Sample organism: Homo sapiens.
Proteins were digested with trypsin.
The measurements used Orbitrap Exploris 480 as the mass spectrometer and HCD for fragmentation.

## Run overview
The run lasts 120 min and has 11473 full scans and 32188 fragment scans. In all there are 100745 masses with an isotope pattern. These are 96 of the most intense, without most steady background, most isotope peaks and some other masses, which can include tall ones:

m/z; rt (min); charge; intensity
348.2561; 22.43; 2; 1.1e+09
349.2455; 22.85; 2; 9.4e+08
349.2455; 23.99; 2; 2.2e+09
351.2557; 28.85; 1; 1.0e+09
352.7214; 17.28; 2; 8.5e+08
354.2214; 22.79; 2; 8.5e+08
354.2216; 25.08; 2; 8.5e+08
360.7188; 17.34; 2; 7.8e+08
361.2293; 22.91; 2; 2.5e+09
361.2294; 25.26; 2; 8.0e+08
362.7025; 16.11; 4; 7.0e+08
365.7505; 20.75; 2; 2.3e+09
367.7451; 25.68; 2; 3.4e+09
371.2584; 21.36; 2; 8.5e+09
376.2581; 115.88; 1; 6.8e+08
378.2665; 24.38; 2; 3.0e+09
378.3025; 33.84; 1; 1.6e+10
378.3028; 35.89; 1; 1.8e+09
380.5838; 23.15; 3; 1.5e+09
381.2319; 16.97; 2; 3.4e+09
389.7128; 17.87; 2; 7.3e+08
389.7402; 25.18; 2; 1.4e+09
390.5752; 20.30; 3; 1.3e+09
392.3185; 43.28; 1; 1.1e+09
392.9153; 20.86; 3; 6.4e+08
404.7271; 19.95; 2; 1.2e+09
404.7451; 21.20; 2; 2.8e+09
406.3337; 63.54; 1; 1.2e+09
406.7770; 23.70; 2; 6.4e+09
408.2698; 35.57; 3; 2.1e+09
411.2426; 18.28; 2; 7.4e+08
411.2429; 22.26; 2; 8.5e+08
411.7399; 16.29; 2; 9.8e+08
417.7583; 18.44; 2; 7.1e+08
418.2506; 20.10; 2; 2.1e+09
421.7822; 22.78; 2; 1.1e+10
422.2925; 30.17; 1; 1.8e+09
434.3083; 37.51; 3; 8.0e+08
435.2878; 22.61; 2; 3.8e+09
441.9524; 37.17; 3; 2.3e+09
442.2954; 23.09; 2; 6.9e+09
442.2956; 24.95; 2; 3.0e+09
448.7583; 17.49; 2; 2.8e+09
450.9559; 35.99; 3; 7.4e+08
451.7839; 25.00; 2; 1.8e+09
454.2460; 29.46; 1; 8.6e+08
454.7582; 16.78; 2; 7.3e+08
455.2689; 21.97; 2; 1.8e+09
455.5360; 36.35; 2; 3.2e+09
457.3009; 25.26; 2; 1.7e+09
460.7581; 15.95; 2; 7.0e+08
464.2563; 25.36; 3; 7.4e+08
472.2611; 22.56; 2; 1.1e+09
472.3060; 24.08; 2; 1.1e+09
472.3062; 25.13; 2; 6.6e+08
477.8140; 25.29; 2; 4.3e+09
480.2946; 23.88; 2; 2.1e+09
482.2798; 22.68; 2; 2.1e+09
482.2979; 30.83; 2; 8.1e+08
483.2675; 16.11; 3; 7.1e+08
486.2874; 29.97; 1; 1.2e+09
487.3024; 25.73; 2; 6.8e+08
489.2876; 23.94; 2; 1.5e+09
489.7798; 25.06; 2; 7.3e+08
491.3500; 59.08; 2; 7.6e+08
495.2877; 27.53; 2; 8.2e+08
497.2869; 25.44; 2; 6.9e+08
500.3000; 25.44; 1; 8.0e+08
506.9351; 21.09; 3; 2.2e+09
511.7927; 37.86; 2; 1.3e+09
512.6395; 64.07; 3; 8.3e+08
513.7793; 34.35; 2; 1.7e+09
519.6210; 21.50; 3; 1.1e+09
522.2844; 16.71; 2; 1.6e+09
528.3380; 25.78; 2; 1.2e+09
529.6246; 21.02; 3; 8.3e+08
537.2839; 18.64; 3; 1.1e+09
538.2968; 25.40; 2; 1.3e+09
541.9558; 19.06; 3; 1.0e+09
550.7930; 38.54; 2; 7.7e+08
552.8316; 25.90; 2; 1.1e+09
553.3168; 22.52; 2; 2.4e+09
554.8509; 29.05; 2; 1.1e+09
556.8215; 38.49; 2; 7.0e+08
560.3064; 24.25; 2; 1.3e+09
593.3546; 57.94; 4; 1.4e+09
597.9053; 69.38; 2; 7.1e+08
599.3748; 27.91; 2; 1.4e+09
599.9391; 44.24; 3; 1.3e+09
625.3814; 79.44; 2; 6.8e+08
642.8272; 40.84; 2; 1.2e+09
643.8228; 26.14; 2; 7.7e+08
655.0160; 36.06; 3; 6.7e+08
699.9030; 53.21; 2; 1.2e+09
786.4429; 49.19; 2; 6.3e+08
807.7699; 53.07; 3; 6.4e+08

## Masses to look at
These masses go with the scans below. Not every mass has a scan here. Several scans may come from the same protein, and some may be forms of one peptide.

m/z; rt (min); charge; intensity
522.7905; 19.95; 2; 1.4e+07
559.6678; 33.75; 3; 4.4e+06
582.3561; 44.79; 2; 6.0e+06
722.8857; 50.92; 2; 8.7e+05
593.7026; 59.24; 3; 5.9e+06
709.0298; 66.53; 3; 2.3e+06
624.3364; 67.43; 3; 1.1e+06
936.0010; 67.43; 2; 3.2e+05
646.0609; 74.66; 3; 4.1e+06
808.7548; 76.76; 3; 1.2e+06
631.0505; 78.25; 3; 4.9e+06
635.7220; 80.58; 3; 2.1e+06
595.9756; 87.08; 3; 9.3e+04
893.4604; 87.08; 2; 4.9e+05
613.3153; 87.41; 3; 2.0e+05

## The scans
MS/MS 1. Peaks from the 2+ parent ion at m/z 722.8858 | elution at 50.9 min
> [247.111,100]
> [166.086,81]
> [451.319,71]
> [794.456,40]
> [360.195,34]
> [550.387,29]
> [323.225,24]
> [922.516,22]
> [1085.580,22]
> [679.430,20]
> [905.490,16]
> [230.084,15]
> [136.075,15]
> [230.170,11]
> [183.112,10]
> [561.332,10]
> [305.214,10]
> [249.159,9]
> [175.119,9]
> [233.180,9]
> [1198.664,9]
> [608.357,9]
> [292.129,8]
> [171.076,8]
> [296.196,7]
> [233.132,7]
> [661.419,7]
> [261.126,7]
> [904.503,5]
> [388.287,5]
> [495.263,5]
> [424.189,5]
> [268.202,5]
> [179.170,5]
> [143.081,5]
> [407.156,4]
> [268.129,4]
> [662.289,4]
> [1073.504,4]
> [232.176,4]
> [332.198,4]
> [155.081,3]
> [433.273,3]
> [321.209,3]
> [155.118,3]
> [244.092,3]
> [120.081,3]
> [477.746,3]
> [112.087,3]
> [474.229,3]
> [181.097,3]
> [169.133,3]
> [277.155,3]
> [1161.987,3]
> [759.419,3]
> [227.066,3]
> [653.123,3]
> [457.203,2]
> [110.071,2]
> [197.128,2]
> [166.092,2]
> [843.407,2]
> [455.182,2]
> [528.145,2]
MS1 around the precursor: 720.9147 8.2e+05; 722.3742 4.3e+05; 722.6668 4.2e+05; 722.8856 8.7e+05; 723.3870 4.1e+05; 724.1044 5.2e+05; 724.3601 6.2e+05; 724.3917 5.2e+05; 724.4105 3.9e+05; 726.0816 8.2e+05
Best hit: VM(ox)IYQDEVK(tmtpro)
Conf.: 0.99
Alternatives: none found
Ions assigned:
  247.11 b2
  451.32 y1
  794.46 y4
  360.20 b3
  550.39 y2
  922.52 y5
  1085.58 y6
  679.43 y3
  905.49 y5-NH3
  136.08 Imm-Y
  183.11 b2-CH4SO
  305.21 cleaved tag
  249.16 int. IY-CO
  1198.66 y7
  292.13 int. YQ
  296.20 b3-CH4SO
  233.13 int. M(ox)I-CO
  661.42 y3-H2O
  261.13 int. M(ox)I
  904.50 y5-H2O
  424.19 int. M(ox)IY
  407.16 int. YQD
  332.20 a3
  244.09 int. QD
  277.16 int. IY

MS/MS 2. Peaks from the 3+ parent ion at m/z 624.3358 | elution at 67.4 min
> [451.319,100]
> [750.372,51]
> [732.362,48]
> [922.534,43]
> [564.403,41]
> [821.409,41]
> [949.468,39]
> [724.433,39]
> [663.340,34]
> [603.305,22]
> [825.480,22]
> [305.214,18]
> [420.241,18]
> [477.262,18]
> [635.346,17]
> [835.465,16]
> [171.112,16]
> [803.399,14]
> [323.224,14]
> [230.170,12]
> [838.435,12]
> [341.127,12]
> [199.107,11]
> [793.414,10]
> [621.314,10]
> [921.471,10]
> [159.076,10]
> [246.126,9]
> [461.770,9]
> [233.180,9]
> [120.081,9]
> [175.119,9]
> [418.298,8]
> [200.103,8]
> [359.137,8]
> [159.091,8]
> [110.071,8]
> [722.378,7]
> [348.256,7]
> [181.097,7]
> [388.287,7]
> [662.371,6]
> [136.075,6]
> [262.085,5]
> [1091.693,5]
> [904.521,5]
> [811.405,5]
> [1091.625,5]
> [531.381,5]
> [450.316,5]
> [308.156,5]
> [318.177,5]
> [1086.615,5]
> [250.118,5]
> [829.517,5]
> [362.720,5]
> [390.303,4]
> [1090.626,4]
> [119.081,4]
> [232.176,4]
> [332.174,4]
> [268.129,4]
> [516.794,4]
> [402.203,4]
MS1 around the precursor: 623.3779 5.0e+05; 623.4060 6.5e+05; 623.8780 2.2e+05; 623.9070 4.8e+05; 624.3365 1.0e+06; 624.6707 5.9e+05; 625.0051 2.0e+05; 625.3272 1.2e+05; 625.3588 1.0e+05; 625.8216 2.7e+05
Best hit: (tmtpro)-DGWSAQPTC(cam)IK(tmtpro)
Conf.: 0.99
Alternatives: none found
Ions assigned:
  451.32 y1
  750.37 b4
  732.36 b4-H2O
  922.53 y5
  564.40 y2
  821.41 b5
  949.47 b6
  724.43 y3
  663.34 b3
  825.48 y4
  305.21 cleaved tag
  420.24 b1
  477.26 b2
  635.35 a3
  171.11 int. PT-CO
  803.40 b5-H2O
  341.13 int. PTC(cam)-H2O
  199.11 int. PT
  793.41 a5
  921.47 a6
  159.08 int. SA
  461.77 y5++
  200.10 int. AQ
  359.14 int. PTC(cam)
  159.09 Imm-W
  722.38 a4
  181.10 int. PT-H2O
  262.09 int. TC(cam)
  904.52 y5-H2O
  362.72 y3++
  516.79 y6-H2O++

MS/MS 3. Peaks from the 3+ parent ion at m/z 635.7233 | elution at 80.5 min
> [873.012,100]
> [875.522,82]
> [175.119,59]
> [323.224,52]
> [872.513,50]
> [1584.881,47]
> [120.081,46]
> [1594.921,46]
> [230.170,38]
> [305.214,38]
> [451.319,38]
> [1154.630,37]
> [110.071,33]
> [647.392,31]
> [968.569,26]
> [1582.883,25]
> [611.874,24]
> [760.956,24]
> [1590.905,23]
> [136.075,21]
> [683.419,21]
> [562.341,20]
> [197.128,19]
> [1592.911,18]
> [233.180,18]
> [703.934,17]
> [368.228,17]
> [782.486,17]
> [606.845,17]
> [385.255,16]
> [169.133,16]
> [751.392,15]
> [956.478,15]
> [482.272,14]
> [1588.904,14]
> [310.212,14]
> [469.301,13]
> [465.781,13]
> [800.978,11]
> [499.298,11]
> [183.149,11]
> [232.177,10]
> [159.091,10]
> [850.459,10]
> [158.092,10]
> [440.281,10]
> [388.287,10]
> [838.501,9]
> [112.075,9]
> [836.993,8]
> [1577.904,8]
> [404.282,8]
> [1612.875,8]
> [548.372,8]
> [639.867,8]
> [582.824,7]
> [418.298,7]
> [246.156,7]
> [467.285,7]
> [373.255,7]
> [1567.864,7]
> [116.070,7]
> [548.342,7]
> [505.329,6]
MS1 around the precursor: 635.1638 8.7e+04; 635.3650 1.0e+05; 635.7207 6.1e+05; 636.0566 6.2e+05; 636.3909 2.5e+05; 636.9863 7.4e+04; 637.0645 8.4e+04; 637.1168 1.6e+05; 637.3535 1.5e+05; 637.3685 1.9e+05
Best hit: (tmtpro)-K(tmtpro)GE(me)WVALNPLR
Conf.: 0.90
Alternatives: none found
Ions assigned:
  175.12 y1
  305.21 cleaved tag
  647.39 b6++
  968.57 y8
  611.87 b5++
  760.96 b8++
  683.42 y6
  562.34 b4++
  703.93 b7++
  368.23 y3-NH3
  782.49 y7
  385.26 y3
  482.27 y4-NH3
  469.30 b3++
  499.30 y4
  159.09 Imm-W
  158.09 y1-NH3

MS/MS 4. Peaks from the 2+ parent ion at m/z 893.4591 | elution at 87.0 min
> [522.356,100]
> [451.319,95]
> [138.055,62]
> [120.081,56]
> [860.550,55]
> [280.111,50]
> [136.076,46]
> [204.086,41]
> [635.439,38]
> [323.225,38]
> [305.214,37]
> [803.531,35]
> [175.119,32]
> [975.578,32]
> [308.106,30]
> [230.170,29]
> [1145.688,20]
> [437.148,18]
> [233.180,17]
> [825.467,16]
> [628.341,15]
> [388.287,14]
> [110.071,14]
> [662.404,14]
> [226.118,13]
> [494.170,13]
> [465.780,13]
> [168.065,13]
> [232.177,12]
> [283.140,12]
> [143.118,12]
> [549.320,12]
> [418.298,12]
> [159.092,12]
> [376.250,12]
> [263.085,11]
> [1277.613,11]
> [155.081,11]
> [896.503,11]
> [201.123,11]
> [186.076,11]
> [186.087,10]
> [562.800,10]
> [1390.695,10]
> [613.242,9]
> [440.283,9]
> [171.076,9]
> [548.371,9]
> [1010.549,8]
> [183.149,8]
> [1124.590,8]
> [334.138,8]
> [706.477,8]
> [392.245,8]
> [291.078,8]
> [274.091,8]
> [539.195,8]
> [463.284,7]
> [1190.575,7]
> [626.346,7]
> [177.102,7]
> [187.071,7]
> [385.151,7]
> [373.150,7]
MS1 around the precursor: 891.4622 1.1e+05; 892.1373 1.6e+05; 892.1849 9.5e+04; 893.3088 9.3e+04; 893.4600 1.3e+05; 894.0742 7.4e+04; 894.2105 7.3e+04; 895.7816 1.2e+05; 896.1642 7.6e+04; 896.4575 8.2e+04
Best hit: C(cam)FEGFGIDGPAIAK(tmtpro)
Conf.: 0.99
Alternatives: none found
Ions assigned:
  522.36 y2
  451.32 y1
  120.08 Imm-F
  860.55 y6
  280.11 a2
  635.44 y3
  305.21 cleaved tag
  803.53 y5
  975.58 y7
  308.11 b2
  1145.69 y9
  437.15 b3
  226.12 int. GPA
  494.17 b4
  155.08 int. GP
  334.14 int. FEG
  706.48 y4
  187.07 int. EG

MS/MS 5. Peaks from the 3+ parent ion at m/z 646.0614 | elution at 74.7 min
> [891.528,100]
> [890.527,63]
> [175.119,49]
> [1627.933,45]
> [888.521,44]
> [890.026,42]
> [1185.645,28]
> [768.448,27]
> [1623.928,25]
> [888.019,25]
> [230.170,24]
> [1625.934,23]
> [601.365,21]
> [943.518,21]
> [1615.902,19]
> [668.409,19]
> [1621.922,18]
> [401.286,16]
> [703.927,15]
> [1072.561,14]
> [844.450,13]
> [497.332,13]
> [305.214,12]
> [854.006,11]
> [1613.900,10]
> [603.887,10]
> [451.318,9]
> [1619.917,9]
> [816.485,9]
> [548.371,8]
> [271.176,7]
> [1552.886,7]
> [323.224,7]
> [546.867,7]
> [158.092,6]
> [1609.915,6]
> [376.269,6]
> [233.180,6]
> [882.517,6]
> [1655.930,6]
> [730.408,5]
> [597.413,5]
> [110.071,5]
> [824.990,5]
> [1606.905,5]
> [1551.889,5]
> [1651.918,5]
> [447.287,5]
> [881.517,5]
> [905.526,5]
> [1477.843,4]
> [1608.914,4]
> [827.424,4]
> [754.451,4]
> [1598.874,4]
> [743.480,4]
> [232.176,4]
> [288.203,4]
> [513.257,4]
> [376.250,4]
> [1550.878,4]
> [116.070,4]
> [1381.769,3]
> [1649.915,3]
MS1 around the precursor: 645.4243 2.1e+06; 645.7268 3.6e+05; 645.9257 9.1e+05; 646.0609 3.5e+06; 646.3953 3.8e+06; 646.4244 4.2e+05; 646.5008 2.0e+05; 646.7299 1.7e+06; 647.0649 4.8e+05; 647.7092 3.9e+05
Best hit: (tmtpro)-K(tmtpro)LE(me)VNEAELLR
Conf.: 0.60
Alternatives: none found
Ions assigned:
  175.12 y1
  768.45 b8++
  601.37 y5
  943.52 y8
  668.41 b6++
  401.29 y3
  703.93 b7++
  844.45 y7
  497.33 b3++
  305.21 cleaved tag
  603.89 b5++
  271.18 y2-NH3
  546.87 b4++
  158.09 y1-NH3
  730.41 y6
  824.99 b9++
  827.42 y7-NH3
  288.20 y2

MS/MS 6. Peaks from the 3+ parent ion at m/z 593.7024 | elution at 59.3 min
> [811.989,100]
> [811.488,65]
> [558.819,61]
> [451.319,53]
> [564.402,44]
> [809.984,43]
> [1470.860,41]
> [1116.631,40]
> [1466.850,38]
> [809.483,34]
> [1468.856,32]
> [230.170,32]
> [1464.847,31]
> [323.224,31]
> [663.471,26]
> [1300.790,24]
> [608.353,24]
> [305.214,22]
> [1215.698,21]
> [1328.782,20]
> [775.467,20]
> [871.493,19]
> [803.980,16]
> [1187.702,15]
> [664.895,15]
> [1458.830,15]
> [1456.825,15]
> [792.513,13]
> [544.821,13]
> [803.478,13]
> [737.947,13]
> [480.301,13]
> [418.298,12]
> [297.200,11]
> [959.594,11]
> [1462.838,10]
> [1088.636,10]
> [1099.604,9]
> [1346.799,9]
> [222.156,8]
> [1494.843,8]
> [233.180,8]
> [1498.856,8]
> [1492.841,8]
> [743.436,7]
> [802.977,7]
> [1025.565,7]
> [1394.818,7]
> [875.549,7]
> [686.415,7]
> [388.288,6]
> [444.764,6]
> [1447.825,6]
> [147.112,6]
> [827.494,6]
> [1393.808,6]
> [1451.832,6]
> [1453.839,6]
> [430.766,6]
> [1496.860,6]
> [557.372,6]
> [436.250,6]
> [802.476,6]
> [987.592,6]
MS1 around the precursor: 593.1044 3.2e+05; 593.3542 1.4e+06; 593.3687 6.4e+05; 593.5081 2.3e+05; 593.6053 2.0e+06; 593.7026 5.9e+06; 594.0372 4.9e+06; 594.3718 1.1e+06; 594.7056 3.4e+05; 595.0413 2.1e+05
Best hit: (tmtpro)-IREGQVEVLK(tmtpro)
Conf.: 0.99
Alternatives: none found
Ions assigned:
  558.82 b7++
  451.32 y1
  564.40 y2
  1116.63 b7
  663.47 y3
  1300.79 a9
  608.35 b8++
  305.21 cleaved tag
  1215.70 b8
  1328.78 b9
  871.49 b5-NH3
  1187.70 y8-H2O
  664.90 b9++
  792.51 y4
  418.30 b1
  959.59 a6
  1088.64 a7
  1099.60 b7-NH3
  743.44 b4-NH3
  686.42 b3-NH3
  444.76 b5++
  557.37 b2-NH3
  436.25 b5-NH3++
  987.59 b6

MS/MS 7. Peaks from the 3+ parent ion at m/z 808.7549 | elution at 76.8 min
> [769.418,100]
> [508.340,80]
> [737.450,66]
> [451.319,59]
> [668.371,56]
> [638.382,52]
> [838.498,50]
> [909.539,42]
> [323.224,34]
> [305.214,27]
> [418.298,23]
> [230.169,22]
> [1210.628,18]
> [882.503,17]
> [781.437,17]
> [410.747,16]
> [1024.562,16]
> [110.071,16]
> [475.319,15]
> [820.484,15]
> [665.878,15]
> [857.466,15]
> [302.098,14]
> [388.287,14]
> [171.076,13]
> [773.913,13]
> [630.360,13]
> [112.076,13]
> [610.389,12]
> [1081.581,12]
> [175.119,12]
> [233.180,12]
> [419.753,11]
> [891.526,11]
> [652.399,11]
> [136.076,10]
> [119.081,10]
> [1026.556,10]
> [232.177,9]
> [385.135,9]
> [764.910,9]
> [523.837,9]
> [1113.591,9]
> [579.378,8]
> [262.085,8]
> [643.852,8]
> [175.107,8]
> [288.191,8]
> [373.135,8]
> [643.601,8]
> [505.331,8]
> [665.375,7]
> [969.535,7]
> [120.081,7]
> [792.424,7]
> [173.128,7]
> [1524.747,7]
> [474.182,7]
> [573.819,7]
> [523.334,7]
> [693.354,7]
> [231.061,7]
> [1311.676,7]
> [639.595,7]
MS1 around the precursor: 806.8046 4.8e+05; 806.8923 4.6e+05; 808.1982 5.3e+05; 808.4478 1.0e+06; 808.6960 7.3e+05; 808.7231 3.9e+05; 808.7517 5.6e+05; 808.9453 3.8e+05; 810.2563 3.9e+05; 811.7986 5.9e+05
Best hit: (tmtpro)-LGYVTADGETSGSITC(cam)GK(tmtpro)
Conf.: 0.99
Alternatives: none found
Ions assigned:
  769.42 y4
  508.34 y2
  737.45 b4
  451.32 y1
  668.37 y3
  638.38 b3
  838.50 b5
  909.54 b6
  305.21 cleaved tag
  418.30 b1
  1210.63 b9
  882.50 y5
  1024.56 b7
  475.32 b2
  820.48 b5-H2O
  302.10 int. DGE
  610.39 a3
  1081.58 b8
  891.53 b6-H2O
  136.08 Imm-Y
  1026.56 y7
  1113.59 y8
  262.09 int. TC(cam)
  373.14 int. ADGE
  969.54 y6
  1524.75 b13-H2O
  1311.68 b10

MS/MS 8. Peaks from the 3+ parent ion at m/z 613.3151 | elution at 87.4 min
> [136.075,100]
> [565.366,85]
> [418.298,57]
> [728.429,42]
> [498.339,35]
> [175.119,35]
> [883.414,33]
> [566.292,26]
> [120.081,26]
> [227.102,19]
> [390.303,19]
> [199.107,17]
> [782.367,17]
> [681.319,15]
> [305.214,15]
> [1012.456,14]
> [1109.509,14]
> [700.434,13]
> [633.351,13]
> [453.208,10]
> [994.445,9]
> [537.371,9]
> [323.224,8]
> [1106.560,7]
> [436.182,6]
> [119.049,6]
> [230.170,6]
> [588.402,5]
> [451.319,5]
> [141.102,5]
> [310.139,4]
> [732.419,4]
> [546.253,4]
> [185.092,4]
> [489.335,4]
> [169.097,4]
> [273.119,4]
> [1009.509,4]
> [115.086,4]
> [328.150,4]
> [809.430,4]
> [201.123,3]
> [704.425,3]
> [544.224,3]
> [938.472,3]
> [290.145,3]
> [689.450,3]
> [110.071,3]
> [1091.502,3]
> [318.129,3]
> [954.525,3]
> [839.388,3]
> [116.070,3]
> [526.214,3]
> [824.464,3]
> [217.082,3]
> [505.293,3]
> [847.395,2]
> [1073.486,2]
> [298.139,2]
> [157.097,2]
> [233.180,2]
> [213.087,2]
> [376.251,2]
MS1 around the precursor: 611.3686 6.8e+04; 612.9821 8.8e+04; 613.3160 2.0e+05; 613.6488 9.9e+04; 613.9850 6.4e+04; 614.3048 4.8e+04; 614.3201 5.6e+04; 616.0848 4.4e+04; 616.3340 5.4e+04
Best hit: unidentified

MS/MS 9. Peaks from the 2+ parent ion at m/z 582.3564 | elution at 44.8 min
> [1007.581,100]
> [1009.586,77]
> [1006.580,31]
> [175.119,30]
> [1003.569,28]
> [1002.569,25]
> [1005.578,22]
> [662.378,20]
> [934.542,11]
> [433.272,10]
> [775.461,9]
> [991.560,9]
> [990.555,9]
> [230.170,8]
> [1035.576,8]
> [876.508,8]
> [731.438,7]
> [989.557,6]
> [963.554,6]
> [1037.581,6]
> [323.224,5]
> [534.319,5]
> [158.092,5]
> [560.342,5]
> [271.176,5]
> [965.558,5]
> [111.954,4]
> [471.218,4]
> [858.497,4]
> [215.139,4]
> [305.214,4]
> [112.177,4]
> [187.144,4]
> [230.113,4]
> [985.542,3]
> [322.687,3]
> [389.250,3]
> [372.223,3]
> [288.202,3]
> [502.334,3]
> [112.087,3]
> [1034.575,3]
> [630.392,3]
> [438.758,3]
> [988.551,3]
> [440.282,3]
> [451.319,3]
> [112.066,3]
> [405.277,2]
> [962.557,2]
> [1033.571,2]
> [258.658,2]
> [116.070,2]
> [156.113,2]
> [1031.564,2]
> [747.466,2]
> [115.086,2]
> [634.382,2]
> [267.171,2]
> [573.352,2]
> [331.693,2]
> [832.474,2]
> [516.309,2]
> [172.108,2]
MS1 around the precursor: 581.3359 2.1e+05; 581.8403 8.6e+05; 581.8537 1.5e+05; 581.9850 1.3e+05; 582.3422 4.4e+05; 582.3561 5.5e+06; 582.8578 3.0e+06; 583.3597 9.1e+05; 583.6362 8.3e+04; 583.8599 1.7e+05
Best hit: (tmtpro)-QTQITLR
Conf.: 0.99
Alternatives: none found
Ions assigned:
  175.12 y1
  662.38 b3
  433.27 b1
  775.46 b4
  876.51 b5
  731.44 y6
  534.32 b2
  158.09 y1-NH3
  271.18 y2-NH3
  858.50 b5-H2O
  305.21 cleaved tag
  389.25 y3
  372.22 y3-NH3
  288.20 y2
  502.33 y4
  112.09 Imm-R-NH3
  630.39 y5
  405.28 a1
  747.47 a4
  634.38 a3
  573.35 prec-H2O++
  516.31 b2-H2O

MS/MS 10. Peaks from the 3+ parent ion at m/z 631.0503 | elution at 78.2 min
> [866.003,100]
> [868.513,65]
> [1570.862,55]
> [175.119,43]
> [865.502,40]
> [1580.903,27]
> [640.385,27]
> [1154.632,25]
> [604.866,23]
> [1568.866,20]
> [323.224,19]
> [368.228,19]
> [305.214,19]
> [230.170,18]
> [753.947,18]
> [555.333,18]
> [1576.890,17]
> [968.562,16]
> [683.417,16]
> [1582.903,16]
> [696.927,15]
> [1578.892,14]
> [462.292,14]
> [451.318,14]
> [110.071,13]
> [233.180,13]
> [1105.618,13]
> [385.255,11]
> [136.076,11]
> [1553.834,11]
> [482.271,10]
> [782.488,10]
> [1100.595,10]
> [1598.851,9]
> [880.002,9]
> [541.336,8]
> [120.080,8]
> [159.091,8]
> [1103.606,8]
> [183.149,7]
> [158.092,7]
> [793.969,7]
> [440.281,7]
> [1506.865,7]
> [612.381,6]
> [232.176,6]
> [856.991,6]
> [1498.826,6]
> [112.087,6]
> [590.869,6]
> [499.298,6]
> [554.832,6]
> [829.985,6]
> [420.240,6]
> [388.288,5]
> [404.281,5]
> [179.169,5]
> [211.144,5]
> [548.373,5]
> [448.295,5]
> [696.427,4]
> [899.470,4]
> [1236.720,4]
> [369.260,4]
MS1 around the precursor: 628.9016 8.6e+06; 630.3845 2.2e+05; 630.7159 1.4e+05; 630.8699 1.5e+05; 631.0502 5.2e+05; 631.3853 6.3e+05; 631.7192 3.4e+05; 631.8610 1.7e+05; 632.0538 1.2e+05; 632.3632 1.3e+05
Relative to scan 3, the neutral mass is about 14.02 Da lighter. Shared peaks include scan 3's y1, y3, y4, y6, y7 and y8. Moved by the same mass, divided by the ion's charge: that scan's b3++ to 462.29, b4++ to 555.33, b5++ to 604.87, b6++ to 640.39, b7++ to 696.93.
Best hit: (tmtpro)-K(tmtpro)GEWVALNPLR
Conf.: 0.99
Alternatives: none found
Ions assigned:
  175.12 y1
  640.39 b6++
  1154.63 y10
  604.87 b5++
  368.23 y3-NH3
  305.21 cleaved tag
  753.95 b8++
  555.33 b4++
  968.56 y8
  683.42 y6
  696.93 b7++
  462.29 b3++
  385.26 y3
  482.27 y4-NH3
  782.49 y7
  159.09 Imm-W
  158.09 y1-NH3
  793.97 b9-NH3++
  612.38 y5
  112.09 Imm-R-NH3
  499.30 y4
  369.26 b1++

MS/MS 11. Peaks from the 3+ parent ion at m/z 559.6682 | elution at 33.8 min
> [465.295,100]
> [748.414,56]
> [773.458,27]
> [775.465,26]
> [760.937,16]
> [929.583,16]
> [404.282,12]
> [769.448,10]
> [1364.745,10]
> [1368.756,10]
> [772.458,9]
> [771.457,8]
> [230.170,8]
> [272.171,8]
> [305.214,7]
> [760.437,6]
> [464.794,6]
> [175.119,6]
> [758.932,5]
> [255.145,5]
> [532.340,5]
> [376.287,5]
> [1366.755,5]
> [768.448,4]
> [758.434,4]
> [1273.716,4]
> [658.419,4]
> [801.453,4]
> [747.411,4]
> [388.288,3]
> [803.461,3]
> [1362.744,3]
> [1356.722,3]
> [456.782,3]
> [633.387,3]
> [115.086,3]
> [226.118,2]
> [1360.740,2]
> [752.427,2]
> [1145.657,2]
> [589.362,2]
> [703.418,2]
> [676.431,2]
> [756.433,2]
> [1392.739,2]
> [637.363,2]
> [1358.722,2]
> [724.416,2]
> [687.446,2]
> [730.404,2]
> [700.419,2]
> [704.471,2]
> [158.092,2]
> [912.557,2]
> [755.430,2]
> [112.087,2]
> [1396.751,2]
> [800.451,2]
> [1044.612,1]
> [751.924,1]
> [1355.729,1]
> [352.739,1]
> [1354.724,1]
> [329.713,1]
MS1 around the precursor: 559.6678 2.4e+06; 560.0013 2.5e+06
Best hit: (tmtpro)-VQTDPQK(tmtpro)PR
Conf.: 0.99
Alternatives: none found
Ions assigned:
  465.30 y5++
  748.41 b4
  929.58 y5
  404.28 b1
  272.17 y2
  305.21 cleaved tag
  175.12 y1
  255.15 y2-NH3
  532.34 b2
  376.29 a1
  1273.72 y8
  658.42 int. PQK(tmtpro)
  456.78 y5-NH3++
  633.39 b3
  226.12 int. PQ
  1145.66 y7
  703.42 b7++
  637.36 y8++
  687.45 y3-NH3
  730.40 b4-H2O
  704.47 y3
  158.09 y1-NH3
  912.56 y5-NH3
  112.09 Imm-R-NH3
  1044.61 y6
  352.74 y3++

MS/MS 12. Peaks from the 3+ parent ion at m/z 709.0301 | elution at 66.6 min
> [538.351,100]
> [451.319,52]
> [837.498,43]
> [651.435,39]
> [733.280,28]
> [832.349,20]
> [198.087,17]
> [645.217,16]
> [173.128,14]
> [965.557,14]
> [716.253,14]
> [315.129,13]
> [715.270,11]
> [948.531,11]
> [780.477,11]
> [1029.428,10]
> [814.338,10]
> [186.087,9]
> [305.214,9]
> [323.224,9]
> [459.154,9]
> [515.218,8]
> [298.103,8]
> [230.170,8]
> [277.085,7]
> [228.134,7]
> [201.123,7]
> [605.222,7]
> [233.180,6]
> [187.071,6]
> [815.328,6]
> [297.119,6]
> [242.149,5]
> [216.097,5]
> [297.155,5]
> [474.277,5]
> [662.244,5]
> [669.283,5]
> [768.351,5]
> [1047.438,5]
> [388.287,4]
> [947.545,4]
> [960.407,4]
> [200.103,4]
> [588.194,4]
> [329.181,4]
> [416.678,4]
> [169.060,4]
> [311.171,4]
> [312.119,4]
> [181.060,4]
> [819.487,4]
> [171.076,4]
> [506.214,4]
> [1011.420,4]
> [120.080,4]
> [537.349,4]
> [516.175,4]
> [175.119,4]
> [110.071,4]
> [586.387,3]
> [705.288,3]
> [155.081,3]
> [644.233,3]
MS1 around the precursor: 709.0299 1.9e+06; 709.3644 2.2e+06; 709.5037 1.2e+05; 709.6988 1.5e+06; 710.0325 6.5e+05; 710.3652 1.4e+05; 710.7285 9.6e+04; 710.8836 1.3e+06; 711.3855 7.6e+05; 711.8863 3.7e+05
Best hit: QAEM(ox)EGAVQSIQGELSK(tmtpro)
Conf.: 0.99
Alternatives: none found
Ions assigned:
  538.35 y2
  451.32 y1
  837.50 y5
  651.44 y3
  733.28 b7
  832.35 b8
  198.09 int. QS-H2O
  645.22 b6-NH3
  173.13 int. SI-CO
  965.56 y6
  716.25 b7-NH3
  315.13 int. QGE
  715.27 b7-H2O
  948.53 y6-NH3
  780.48 y4
  1029.43 b10-H2O
  814.34 b8-H2O
  186.09 int. QG
  305.21 cleaved tag
  459.15 b4-NH3
  277.09 int. EM(ox)
  228.13 int. VQ
  201.12 int. SI
  605.22 b5
  187.07 int. EG
  815.33 b8-NH3
  297.12 int. QGE-H2O
  242.15 int. IQ
  216.10 int. QS
  474.28 y6-H2O++
  662.24 b6
  669.28 b7-CH4SO
  768.35 b8-CH4SO
  1047.44 b10
  947.55 y6-H2O
  960.41 b9
  200.10 b2
  588.19 b5-NH3
  329.18 int. QSI
  169.06 int. EG-H2O
  311.17 int. QSI-H2O
  312.12 b3-NH3
  819.49 y5-H2O
  705.29 a7
  644.23 b6-H2O

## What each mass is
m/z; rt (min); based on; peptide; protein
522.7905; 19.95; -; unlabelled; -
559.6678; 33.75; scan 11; (tmtpro)-VQTDPQK(tmtpro)PR; NPNT
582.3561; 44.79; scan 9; (tmtpro)-QTQITLR; NPNT
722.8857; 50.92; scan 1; VM(ox)IYQDEVK(tmtpro); CAVIN1
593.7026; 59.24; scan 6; (tmtpro)-IREGQVEVLK(tmtpro); CAVIN1
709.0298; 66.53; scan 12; QAEM(ox)EGAVQSIQGELSK(tmtpro); CAVIN1
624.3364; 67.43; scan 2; (tmtpro)-DGWSAQPTC(cam)IK(tmtpro); CFH
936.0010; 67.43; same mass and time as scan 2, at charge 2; (tmtpro)-DGWSAQPTC(cam)IK(tmtpro); CFH
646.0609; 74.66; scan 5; (tmtpro)-K(tmtpro)LE(me)VNEAELLR (uncertain); CAVIN1, if the peptide is right
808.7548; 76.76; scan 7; (tmtpro)-LGYVTADGETSGSITC(cam)GK(tmtpro); CFH
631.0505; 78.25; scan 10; (tmtpro)-K(tmtpro)GEWVALNPLR; CFH
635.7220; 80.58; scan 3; (tmtpro)-K(tmtpro)GE(me)WVALNPLR; CFH
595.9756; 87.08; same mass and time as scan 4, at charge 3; C(cam)FEGFGIDGPAIAK(tmtpro); CFH
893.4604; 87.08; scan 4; C(cam)FEGFGIDGPAIAK(tmtpro); CFH
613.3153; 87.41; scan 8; unlabelled; -

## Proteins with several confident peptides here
- Scans 1, 6 and 12: 3 peptides of Caveolae-associated protein 1 (CAVIN1, Q6NZI2). These scans cover residues 79-95, 153-161 and 328-337 of its 390 residues. Scan 5 may belong here too.
- Scans 2, 3, 4, 7 and 10: 4 peptides of Complement factor H (CFH, P08603). These scans cover residues 68-78, 479-507 and 959-972 of its 1231 residues.
- Scans 9 and 11: 2 peptides of Nephronectin (NPNT, Q6UXI9). These scans cover residues 374-382 and 522-528 of its 565 residues.